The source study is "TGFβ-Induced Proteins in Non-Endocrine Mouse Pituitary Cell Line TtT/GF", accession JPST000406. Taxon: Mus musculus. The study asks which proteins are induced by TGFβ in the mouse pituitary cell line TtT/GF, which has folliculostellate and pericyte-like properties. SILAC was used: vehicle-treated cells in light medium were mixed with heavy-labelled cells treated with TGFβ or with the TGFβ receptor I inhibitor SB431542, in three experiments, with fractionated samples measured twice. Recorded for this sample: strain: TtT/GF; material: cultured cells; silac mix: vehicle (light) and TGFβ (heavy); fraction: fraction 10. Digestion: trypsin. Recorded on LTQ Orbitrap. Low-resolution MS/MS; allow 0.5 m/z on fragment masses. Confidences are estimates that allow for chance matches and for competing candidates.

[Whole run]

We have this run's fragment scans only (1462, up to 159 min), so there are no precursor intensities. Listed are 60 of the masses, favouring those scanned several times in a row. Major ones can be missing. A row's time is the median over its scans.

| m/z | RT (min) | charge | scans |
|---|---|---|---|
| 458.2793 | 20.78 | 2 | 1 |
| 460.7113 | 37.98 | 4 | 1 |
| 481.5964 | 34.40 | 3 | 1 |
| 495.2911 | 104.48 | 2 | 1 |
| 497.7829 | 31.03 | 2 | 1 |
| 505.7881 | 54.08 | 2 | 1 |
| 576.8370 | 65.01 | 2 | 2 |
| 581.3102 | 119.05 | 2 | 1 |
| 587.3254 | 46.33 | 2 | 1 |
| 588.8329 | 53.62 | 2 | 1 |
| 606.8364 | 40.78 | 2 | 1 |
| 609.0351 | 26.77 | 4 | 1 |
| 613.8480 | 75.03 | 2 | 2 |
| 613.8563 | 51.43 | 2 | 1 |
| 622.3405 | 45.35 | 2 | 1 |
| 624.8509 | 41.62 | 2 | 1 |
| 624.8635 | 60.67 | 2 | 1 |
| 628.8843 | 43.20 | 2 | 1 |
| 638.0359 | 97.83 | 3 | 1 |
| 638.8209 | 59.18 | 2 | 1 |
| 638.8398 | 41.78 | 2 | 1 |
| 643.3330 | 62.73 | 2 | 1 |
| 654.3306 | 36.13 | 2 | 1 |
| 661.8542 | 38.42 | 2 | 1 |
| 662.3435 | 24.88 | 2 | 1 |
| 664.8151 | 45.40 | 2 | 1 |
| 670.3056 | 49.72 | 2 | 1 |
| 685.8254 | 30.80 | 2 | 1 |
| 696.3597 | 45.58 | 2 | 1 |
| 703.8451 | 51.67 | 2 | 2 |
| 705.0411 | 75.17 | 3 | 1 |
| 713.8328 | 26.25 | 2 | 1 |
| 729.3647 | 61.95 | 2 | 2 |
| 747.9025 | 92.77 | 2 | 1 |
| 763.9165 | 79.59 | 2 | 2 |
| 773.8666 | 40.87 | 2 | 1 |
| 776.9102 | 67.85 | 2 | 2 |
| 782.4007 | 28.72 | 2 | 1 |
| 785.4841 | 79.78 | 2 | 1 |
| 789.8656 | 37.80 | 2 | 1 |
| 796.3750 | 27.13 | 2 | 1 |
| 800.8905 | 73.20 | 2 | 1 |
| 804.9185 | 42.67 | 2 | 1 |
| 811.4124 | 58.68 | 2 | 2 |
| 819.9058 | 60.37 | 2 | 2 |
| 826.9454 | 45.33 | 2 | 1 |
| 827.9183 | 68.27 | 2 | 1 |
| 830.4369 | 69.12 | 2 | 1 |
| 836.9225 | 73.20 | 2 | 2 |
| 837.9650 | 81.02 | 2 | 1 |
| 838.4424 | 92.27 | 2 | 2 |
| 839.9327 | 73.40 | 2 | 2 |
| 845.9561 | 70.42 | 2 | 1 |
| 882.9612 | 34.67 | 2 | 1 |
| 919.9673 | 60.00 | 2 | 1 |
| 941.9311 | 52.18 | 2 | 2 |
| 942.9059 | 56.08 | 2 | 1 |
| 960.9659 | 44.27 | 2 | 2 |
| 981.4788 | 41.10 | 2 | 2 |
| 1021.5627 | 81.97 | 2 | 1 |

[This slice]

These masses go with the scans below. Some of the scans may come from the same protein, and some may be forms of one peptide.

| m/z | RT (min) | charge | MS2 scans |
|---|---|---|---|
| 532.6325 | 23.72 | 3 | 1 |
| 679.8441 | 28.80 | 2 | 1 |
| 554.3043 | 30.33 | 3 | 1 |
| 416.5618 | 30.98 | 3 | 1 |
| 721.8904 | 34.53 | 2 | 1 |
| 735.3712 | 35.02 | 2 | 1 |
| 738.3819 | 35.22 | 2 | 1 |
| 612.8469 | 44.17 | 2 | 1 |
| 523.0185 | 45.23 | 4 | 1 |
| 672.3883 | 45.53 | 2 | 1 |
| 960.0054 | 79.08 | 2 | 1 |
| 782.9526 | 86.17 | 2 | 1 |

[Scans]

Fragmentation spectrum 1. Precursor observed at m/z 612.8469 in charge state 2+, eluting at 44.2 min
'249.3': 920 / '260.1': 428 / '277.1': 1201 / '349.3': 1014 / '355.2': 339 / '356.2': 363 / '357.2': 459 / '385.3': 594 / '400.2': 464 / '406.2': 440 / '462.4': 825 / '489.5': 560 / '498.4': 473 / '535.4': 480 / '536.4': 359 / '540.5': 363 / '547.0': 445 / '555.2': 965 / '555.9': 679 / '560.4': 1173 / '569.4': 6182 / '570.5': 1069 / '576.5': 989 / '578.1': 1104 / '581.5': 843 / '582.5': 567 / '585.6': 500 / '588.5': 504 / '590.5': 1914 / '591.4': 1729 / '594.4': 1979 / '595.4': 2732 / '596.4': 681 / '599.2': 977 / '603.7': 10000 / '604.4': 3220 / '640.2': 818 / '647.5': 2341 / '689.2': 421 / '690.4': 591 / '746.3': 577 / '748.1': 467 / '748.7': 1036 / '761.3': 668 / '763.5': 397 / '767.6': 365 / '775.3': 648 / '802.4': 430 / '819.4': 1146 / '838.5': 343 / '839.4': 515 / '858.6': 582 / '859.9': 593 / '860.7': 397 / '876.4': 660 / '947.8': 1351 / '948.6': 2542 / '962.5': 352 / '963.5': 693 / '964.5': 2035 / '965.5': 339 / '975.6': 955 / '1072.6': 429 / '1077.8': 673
Proposed sequence: YLEATGQLPVK[Label:13C(6)] (99%)
From: Elongation factor G, mitochondrial (Gfm1, Q8K0D5)
Identified fragments: 249.3 a2 | 277.1 b2 | 349.3 y3 | 406.2 b3 | 462.4 y4 | 560.4 b5-H2O | 590.5 y5 | 603.7 precursor-H2O(2+) | 647.5 y6 | 746.3 b7-NH3 | 748.7 y7 | 763.5 b7 | 819.4 y8 | 858.6 b8-H2O | 876.4 b8 | 948.6 y9 | 1072.6 b10

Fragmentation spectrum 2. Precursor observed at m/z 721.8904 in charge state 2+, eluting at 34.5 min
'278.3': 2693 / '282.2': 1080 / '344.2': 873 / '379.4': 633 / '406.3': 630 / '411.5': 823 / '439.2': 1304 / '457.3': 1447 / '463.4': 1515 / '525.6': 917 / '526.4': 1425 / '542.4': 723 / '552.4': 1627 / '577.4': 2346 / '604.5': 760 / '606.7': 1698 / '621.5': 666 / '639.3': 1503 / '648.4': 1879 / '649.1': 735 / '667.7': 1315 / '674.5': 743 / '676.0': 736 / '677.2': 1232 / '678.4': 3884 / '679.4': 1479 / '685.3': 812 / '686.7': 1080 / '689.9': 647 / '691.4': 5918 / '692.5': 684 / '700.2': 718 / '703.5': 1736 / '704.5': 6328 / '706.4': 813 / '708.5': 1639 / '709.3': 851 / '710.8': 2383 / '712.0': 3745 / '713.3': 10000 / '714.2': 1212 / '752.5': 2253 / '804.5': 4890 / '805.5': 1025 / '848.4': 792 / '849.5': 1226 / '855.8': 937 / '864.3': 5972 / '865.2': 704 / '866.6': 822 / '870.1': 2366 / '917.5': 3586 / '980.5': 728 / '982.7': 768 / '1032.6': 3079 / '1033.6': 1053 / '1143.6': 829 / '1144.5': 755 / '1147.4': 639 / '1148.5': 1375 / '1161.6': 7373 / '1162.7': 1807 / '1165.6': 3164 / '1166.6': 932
Proposed sequence: FK[Label:13C(6)]EDLLNNGQPR[Label:13C(6)] (99%)
From: Palladin (Palld, Q9ET54)
Identified fragments: 278.3 y2 | 282.2 b2 | 406.3 y3 | 463.4 y4 | 526.4 b4 | 577.4 y5 | 621.5 b5-H2O | 639.3 b5 | 648.4 y11(2+) | 674.5 y6-NH3 | 691.4 y6 | 692.5 y6+i | 713.3 precursor-H2O(2+) | 752.5 b6 | 804.5 y7 | 805.5 y7+i | 848.4 b7-H2O | 849.5 b7-NH3 | 866.6 b7 | 917.5 y8 | 980.5 b8 | 1032.6 y9 | 1033.6 y9+i | 1161.6 y10 | 1162.7 y10+i | 1165.6 b10 | 1166.6 b10+i

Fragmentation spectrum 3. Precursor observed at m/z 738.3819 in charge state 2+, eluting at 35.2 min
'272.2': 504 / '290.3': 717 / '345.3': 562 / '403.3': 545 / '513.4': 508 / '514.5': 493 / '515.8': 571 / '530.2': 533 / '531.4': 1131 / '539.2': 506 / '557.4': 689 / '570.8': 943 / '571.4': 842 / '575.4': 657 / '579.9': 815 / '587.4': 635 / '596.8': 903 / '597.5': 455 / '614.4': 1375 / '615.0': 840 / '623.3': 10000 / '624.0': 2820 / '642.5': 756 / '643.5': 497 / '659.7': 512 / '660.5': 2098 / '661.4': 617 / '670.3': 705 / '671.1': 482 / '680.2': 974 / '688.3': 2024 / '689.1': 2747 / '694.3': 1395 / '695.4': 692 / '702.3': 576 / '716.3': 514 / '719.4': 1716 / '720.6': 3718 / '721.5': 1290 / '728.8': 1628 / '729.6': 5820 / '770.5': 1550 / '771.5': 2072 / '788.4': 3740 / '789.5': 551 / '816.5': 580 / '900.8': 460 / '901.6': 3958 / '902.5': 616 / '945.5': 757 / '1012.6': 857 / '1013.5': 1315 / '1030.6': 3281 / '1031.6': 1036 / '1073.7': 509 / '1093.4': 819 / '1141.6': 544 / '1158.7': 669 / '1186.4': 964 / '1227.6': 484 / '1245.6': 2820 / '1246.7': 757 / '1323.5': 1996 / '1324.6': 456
Proposed sequence: VMSQEIQEQLHK[Label:13C(6)] (99%)
From: Cytoplasmic dynein 1 heavy chain 1 (Dync1h1, Q9JHU4)
Identified fragments: 272.2 y2-H2O | 403.3 y3 | 513.4 y4-H2O | 515.8 y8(2+) | 531.4 y4 | 557.4 b5-H2O | 570.8 y9-H2O(2+) | 575.4 b5 | 579.9 y9(2+) | 614.4 y10-H2O(2+) | 623.3 y10(2+) | 660.5 y5 | 661.4 y5+i | 670.3 b6-H2O | 688.3 b6 | 689.1 y11(2+) | 729.6 precursor-H2O(2+) | 770.5 y6-H2O | 771.5 y6-NH3 | 788.4 y6 | 789.5 y6+i | 816.5 b7 | 901.6 y7 | 902.5 y7+i | 945.5 b8 | 1012.6 y8-H2O | 1013.5 y8-NH3 | 1030.6 y8 | 1031.6 y8+i | 1073.7 b9 | 1141.6 y9-NH3 | 1186.4 b10 | 1227.6 y10-H2O | 1245.6 y10 | 1246.7 y10+i | 1323.5 b11 | 1324.6 b11+i

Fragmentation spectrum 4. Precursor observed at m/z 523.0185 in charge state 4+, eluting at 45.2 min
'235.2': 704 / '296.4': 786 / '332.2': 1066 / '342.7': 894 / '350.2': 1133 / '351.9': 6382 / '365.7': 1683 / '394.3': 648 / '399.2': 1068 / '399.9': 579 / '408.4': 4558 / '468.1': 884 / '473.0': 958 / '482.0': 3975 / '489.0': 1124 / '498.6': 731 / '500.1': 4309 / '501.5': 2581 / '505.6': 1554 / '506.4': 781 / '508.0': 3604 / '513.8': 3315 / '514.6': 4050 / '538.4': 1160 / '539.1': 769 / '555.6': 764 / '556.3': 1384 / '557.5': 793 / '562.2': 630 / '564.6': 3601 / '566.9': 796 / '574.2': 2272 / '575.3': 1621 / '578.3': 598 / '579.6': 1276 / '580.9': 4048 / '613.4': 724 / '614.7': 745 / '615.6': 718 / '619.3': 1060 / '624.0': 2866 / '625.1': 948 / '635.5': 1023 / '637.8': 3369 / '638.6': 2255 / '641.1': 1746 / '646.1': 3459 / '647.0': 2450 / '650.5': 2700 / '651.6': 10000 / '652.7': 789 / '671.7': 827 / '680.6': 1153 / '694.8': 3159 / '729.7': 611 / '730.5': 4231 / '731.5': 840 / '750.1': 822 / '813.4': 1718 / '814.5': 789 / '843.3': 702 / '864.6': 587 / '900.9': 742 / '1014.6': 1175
Proposed sequence: HPDSHQLFIGNLPHEVDK[Label:13C(6)] (99%)
From: Ras GTPase-activating protein-binding protein 1 (G3bp1, P97855)
Identified fragments: 235.2 b2 | 332.2 b3-H2O | 350.2 b3 or y3-NH3 | 351.9 b6(2+) | 365.7 y6(2+) | 408.4 b7(2+) | 482.0 b8(2+) | 508.0 y9(2+) | 538.4 b9(2+) | 556.3 b5-H2O | 564.6 y10(2+) | 566.9 b10(2+) | 574.2 b5 | 580.9 y15(3+) | 619.3 y16(3+) | 624.0 b11(2+) | 637.8 y11(2+) | 651.6 y17(3+) | 680.6 b12(2+) | 694.8 y12(2+) | 730.5 y6 | 731.5 y6+i | 843.3 y7 | 1014.6 y9

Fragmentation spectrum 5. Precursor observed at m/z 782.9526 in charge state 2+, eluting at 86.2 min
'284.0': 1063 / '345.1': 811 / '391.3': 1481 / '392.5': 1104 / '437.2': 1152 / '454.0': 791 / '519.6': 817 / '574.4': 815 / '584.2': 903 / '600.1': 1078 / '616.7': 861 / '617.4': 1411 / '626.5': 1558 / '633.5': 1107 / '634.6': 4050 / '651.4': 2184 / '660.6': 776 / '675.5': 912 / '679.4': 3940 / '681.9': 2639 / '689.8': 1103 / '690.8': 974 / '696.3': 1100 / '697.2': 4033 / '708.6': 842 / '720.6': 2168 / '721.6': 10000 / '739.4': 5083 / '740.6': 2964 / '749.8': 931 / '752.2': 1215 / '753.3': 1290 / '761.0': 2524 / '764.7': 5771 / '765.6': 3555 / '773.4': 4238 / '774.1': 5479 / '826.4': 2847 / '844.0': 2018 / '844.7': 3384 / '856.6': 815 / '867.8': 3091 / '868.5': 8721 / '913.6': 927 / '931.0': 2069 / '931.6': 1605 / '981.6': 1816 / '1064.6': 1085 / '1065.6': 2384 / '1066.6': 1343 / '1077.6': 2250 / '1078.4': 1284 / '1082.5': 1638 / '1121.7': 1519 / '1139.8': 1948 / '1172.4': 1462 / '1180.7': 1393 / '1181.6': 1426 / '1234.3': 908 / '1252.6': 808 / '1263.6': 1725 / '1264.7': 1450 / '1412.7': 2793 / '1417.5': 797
Proposed sequence: ALQLGTLFSPAEALK[Label:13C(6)] (99%)
From: Enoyl-CoA delta isomerase 1, mitochondrial (Eci1, P42125)
Identified fragments: 584.2 b6 | 617.4 y6-NH3 | 634.6 y6 | 679.4 b7-H2O | 697.2 b7 | 721.6 y7 | 774.1 precursor-H2O(2+) | 826.4 b8-H2O | 844.7 b8 | 868.5 y8 | 913.6 b9-H2O | 931.6 b9 | 981.6 y9 | 1064.6 y10-H2O | 1065.6 y10-NH3 | 1066.6 y10-NH3+i | 1082.5 y10 or b11-NH3 | 1121.7 y11-H2O | 1139.8 y11 | 1252.6 y12 | 1412.7 b14

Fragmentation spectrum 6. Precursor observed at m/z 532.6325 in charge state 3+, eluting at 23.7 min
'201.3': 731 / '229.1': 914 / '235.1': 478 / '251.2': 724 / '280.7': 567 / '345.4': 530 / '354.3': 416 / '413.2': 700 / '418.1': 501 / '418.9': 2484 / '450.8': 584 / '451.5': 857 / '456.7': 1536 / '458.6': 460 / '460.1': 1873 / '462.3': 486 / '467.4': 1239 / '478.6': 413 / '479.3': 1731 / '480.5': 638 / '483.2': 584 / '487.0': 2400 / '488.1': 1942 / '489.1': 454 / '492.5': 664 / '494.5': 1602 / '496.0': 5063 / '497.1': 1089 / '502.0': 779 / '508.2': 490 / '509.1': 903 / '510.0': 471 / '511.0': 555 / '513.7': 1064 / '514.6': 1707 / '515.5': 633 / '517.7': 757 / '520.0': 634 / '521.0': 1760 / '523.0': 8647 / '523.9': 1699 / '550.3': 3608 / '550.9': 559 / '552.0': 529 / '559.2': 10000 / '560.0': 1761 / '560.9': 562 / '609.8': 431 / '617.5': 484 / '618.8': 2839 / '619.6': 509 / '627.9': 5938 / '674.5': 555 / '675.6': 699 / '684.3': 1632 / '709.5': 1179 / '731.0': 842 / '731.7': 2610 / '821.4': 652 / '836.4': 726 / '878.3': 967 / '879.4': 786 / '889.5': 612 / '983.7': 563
Proposed sequence: DLLHPSPEEEK[Label:13C(6)]R[Label:13C(6)]K[Label:13C(6)] (99%)
From: Small ribosomal subunit protein eS27 (Rps27, Q6ZWU9)
Identified fragments: 229.1 b2 | 418.9 y6(2+) | 456.7 y11(3+) | 467.4 y7(2+) | 479.3 b4 | 494.5 y12(3+) | 511.0 y8(2+) | 550.3 y9-H2O(2+) | 559.2 y9(2+) | 618.8 y10-H2O(2+) | 627.9 y10(2+) | 684.3 y11(2+) | 836.4 y6 | 889.5 b8

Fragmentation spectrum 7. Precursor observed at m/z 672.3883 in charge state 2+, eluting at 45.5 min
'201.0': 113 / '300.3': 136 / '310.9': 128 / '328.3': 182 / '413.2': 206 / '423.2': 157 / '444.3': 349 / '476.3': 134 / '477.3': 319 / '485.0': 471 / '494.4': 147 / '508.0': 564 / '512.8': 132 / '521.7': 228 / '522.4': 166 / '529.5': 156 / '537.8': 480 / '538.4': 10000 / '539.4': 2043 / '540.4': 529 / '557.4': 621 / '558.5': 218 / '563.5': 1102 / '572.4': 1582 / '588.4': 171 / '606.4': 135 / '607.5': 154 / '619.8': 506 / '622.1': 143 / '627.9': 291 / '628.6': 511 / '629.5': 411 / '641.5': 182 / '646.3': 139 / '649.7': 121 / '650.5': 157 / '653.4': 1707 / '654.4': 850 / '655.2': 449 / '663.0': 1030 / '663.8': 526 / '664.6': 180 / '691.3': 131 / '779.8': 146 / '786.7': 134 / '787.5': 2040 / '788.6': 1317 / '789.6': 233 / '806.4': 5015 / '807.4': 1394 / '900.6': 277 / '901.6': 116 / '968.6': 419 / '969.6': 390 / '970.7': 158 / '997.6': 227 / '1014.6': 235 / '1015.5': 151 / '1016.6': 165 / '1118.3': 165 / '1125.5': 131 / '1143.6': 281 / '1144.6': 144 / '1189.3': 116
Proposed sequence: TVENIK[Label:13C(6)]DPLFR[Label:13C(6)] (99%)
From: Cytoplasmic dynein 1 heavy chain 1 (Dync1h1, Q9JHU4)
Identified fragments: 444.3 b4 | 508.0 y8(2+) | 538.4 y4 | 539.4 y4+i | 557.4 b5 | 558.5 b5+i | 563.5 y9-H2O(2+) | 572.4 y9(2+) | 653.4 y5 | 654.4 y5+i | 787.5 y6 | 788.6 y6+i | 806.4 b7 | 807.4 b7+i | 900.6 y7 | 901.6 y7+i | 997.6 y8-NH3 | 1014.6 y8 | 1015.5 y8+i | 1016.6 b9 | 1143.6 y9 | 1144.6 y9+i

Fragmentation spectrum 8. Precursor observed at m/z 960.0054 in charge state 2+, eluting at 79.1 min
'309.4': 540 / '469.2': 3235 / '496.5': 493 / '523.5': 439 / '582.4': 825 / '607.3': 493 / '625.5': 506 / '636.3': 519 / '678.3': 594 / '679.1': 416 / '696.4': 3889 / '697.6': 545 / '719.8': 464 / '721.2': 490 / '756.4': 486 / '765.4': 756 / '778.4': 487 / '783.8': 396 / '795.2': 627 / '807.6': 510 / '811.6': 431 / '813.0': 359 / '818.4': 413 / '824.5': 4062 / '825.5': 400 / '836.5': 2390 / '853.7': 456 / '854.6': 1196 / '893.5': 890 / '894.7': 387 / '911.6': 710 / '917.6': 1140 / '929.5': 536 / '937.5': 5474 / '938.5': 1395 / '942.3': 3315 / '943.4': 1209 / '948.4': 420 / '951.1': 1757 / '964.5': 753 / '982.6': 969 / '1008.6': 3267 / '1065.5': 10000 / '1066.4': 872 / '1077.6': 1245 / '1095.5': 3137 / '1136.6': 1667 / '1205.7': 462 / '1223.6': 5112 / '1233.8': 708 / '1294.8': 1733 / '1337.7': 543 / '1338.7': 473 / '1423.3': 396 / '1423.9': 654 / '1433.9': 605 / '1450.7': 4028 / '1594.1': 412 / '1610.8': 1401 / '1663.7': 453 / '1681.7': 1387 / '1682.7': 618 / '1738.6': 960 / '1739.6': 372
Proposed sequence: TPAILEASAGAIQNLC[Carbamidomethyl]AGR[Label:13C(6)] (99%)
From: Catenin delta-1 (Ctnnd1, P30999)
Identified fragments: 469.2 y4 | 582.4 y5 | 607.3 b6-H2O | 625.5 b6 | 696.4 y6 or b7 | 765.4 b8-H2O | 824.5 y7 | 836.5 b9-H2O | 854.6 b9 | 893.5 b10-H2O | 911.6 b10 | 937.5 y8 | 938.5 y8+i | 951.1 precursor-H2O(2+) | 964.5 b11-H2O | 982.6 b11 | 1008.6 y9 | 1065.5 y10 | 1066.4 y10+i | 1077.6 b12-H2O | 1095.5 b12 | 1136.6 y11 | 1223.6 y12 | 1294.8 y13 | 1337.7 b14 | 1338.7 b14+i | 1433.9 b15-NH3 | 1450.7 b15 | 1610.8 b16 | 1663.7 b17-H2O | 1681.7 b17 | 1682.7 b17+i

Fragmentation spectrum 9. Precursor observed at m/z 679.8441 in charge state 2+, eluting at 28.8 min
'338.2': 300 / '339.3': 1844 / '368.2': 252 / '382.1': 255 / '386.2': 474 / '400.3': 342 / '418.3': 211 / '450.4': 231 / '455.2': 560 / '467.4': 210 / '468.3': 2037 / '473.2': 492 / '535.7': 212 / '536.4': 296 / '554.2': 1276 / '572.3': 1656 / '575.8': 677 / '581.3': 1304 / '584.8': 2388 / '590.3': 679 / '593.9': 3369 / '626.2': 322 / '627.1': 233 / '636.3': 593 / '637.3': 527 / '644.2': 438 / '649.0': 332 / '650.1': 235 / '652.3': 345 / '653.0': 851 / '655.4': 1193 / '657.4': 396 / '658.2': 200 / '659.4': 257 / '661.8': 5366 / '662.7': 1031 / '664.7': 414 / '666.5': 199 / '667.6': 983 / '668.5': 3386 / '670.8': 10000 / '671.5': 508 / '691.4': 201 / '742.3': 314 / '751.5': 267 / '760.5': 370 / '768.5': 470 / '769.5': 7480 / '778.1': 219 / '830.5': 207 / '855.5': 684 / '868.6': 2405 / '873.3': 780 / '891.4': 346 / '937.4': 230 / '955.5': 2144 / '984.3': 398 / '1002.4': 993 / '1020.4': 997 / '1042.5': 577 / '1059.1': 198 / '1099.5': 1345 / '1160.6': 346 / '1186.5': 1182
Proposed sequence: TASGSSVTSLEGTR[Label:13C(6)] (99%)
From: Protein NDRG1 (Ndrg1, Q62433)
Identified fragments: 339.3 y3 | 386.2 b5-H2O | 468.3 y4 | 473.2 b6-H2O | 572.3 b7-H2O | 581.3 y5 | 584.8 y12-H2O(2+) | 590.3 b7 | 593.9 y12(2+) | 668.5 y6 | 670.8 precursor-H2O(2+) | 691.4 b8 | 751.5 y7-H2O | 760.5 b9-H2O | 769.5 y7 | 868.6 y8 | 891.4 b10 | 955.5 y9 | 1002.4 b11-H2O | 1020.4 b11 | 1042.5 y10 | 1099.5 y11 | 1160.6 b13-H2O | 1186.5 y12

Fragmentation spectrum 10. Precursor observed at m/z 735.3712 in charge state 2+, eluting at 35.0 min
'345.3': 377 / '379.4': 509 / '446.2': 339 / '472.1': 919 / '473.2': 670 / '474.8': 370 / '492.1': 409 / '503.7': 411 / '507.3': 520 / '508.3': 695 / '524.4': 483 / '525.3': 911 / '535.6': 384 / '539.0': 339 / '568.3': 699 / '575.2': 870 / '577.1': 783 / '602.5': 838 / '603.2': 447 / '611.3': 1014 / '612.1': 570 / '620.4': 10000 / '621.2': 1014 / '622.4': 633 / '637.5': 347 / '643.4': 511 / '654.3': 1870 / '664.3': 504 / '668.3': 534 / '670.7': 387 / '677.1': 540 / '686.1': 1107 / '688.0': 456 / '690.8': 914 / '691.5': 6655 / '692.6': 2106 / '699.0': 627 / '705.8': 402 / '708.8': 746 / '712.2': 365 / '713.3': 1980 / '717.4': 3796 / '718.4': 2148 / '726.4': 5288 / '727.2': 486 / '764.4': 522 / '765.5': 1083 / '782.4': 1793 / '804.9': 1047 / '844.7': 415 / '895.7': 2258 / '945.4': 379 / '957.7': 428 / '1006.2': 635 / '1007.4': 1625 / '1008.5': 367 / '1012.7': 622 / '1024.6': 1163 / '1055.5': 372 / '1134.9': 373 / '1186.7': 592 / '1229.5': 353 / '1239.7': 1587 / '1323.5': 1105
Compared with scan 3, the neutral mass is about 6.02 Da lighter. The peaks in common include that scan's b5, b8 and b11. Shifted by that mass: scan 3's y4 to 525.3, y5 to 654.3, y6 to 782.4, y8 to 1024.6, y10 to 1239.7.
Proposed sequence: VMSQEIQEQLHK (99%)
From: Cytoplasmic dynein 1 heavy chain 1 (Dync1h1, Q9JHU4)
Identified fragments: 446.2 b4 | 507.3 y4-H2O | 508.3 y4-NH3 | 525.3 y4 | 575.2 b5 | 611.3 y10-H2O(2+) | 620.4 y10(2+) | 654.3 y5 | 686.1 y11(2+) | 726.4 precursor-H2O(2+) | 764.4 y6-H2O | 782.4 y6 | 945.4 b8 | 1007.4 y8-NH3 | 1008.5 y8-NH3+i | 1024.6 y8 | 1055.5 b9-H2O | 1239.7 y10 | 1323.5 b11

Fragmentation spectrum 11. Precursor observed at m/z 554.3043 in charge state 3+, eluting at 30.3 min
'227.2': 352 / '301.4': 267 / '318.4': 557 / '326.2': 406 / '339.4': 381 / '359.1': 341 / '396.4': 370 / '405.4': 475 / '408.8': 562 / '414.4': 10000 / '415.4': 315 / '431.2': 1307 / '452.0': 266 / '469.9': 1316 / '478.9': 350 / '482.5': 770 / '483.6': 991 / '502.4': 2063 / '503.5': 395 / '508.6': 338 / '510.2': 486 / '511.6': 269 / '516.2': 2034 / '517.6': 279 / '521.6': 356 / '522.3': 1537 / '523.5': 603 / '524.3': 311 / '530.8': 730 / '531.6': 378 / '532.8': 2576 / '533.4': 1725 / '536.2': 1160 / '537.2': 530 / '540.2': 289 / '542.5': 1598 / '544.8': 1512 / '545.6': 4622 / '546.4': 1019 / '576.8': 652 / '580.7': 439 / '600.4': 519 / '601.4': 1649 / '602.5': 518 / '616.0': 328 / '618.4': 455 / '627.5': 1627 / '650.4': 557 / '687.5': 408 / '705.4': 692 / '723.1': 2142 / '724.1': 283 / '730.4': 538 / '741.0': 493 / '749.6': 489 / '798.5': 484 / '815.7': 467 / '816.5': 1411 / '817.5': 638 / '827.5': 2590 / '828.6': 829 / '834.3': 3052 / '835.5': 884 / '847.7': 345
Proposed sequence: DTGK[Label:13C(6)]TPVEPEVAIHR[Label:13C(6)] (99%)
From: Small ribosomal subunit protein uS10 (Rps20, P60867)
Identified fragments: 414.4 y7(2+) | 431.2 y3 | 469.9 y8-H2O(2+) | 478.9 y8(2+) | 502.4 y4 | 503.5 y4+i | 516.2 y14(3+) | 530.8 b10(2+) | 576.8 y10(2+) | 601.4 y5 | 602.5 y5+i | 627.5 y11(2+) | 705.4 b7 | 723.1 y13(2+) | 730.4 y6 | 741.0 b14(2+) | 827.5 y7 | 828.6 y7+i | 834.3 b8

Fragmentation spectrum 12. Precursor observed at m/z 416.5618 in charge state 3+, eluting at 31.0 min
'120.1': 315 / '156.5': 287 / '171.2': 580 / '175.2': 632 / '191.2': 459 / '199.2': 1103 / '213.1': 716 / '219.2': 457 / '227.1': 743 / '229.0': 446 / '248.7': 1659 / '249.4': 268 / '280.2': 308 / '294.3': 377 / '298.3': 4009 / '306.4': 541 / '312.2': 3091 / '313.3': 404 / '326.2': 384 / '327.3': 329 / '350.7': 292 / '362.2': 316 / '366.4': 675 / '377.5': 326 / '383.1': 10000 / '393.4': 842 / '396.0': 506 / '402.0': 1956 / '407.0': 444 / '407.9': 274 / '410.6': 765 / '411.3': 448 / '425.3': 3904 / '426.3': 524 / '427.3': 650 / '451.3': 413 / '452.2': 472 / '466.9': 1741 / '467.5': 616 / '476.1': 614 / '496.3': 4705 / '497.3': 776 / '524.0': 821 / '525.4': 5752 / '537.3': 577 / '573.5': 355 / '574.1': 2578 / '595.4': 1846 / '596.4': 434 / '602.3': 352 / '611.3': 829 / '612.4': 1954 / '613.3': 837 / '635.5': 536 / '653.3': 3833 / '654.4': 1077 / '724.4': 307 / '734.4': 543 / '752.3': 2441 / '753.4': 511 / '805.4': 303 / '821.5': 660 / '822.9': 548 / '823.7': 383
Proposed sequence: TPVEPEVAIHR (99%)
From: Small ribosomal subunit protein uS10 (Rps20, P60867)
Identified fragments: 171.2 a2 | 175.2 y1 | 199.2 b2 | 248.7 y4(2+) | 280.2 b3-H2O | 298.3 y5(2+) or b3 | 312.2 y2 | 383.1 y10(3+) | 425.3 y3 | 426.3 y3+i | 427.3 b4 | 466.9 y8-H2O(2+) | 496.3 y4 | 497.3 y4+i | 525.4 y9(2+) | 537.3 b10(2+) | 574.1 y10(2+) | 595.4 y5 | 596.4 y5+i | 653.3 b6 | 654.4 b6+i | 724.4 y6 | 734.4 b7-H2O | 752.3 b7 | 753.4 b7+i | 805.4 b8-H2O | 821.5 y7

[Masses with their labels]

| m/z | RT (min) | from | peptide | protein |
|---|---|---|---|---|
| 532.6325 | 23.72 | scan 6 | DLLHPSPEEEK[Label:13C(6)]R[Label:13C(6)]K[Label:13C(6)] | Rps27 |
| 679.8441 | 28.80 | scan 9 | TASGSSVTSLEGTR[Label:13C(6)] | Ndrg1 |
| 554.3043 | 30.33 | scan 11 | DTGK[Label:13C(6)]TPVEPEVAIHR[Label:13C(6)] | Rps20 |
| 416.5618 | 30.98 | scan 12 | TPVEPEVAIHR | Rps20 |
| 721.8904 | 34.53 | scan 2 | FK[Label:13C(6)]EDLLNNGQPR[Label:13C(6)] | Palld |
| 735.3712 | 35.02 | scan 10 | VMSQEIQEQLHK | Dync1h1 |
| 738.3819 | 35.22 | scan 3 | VMSQEIQEQLHK[Label:13C(6)] | Dync1h1 |
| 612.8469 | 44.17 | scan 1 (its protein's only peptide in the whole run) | YLEATGQLPVK[Label:13C(6)] | Gfm1 (rests on one peptide) |
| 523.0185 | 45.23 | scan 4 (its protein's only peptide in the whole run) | HPDSHQLFIGNLPHEVDK[Label:13C(6)] | G3bp1 (rests on one peptide) |
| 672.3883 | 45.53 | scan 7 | TVENIK[Label:13C(6)]DPLFR[Label:13C(6)] | Dync1h1 |
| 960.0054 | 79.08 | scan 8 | TPAILEASAGAIQNLC[Carbamidomethyl]AGR[Label:13C(6)] | Ctnnd1 |
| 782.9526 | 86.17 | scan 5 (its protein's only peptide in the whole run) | ALQLGTLFSPAEALK[Label:13C(6)] | Eci1 (rests on one peptide) |

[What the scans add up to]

- Scans 3, 7 and 10: 2 peptides of Cytoplasmic dynein 1 heavy chain 1 (Dync1h1, Q9JHU4). These scans cover residues 3253-3264 and 4399-4409 of its 4644 residues.
- Scans 11 and 12: 2 peptides of Small ribosomal subunit protein uS10 (Rps20, P60867). These scans cover residues 5-19 of its 119 residues.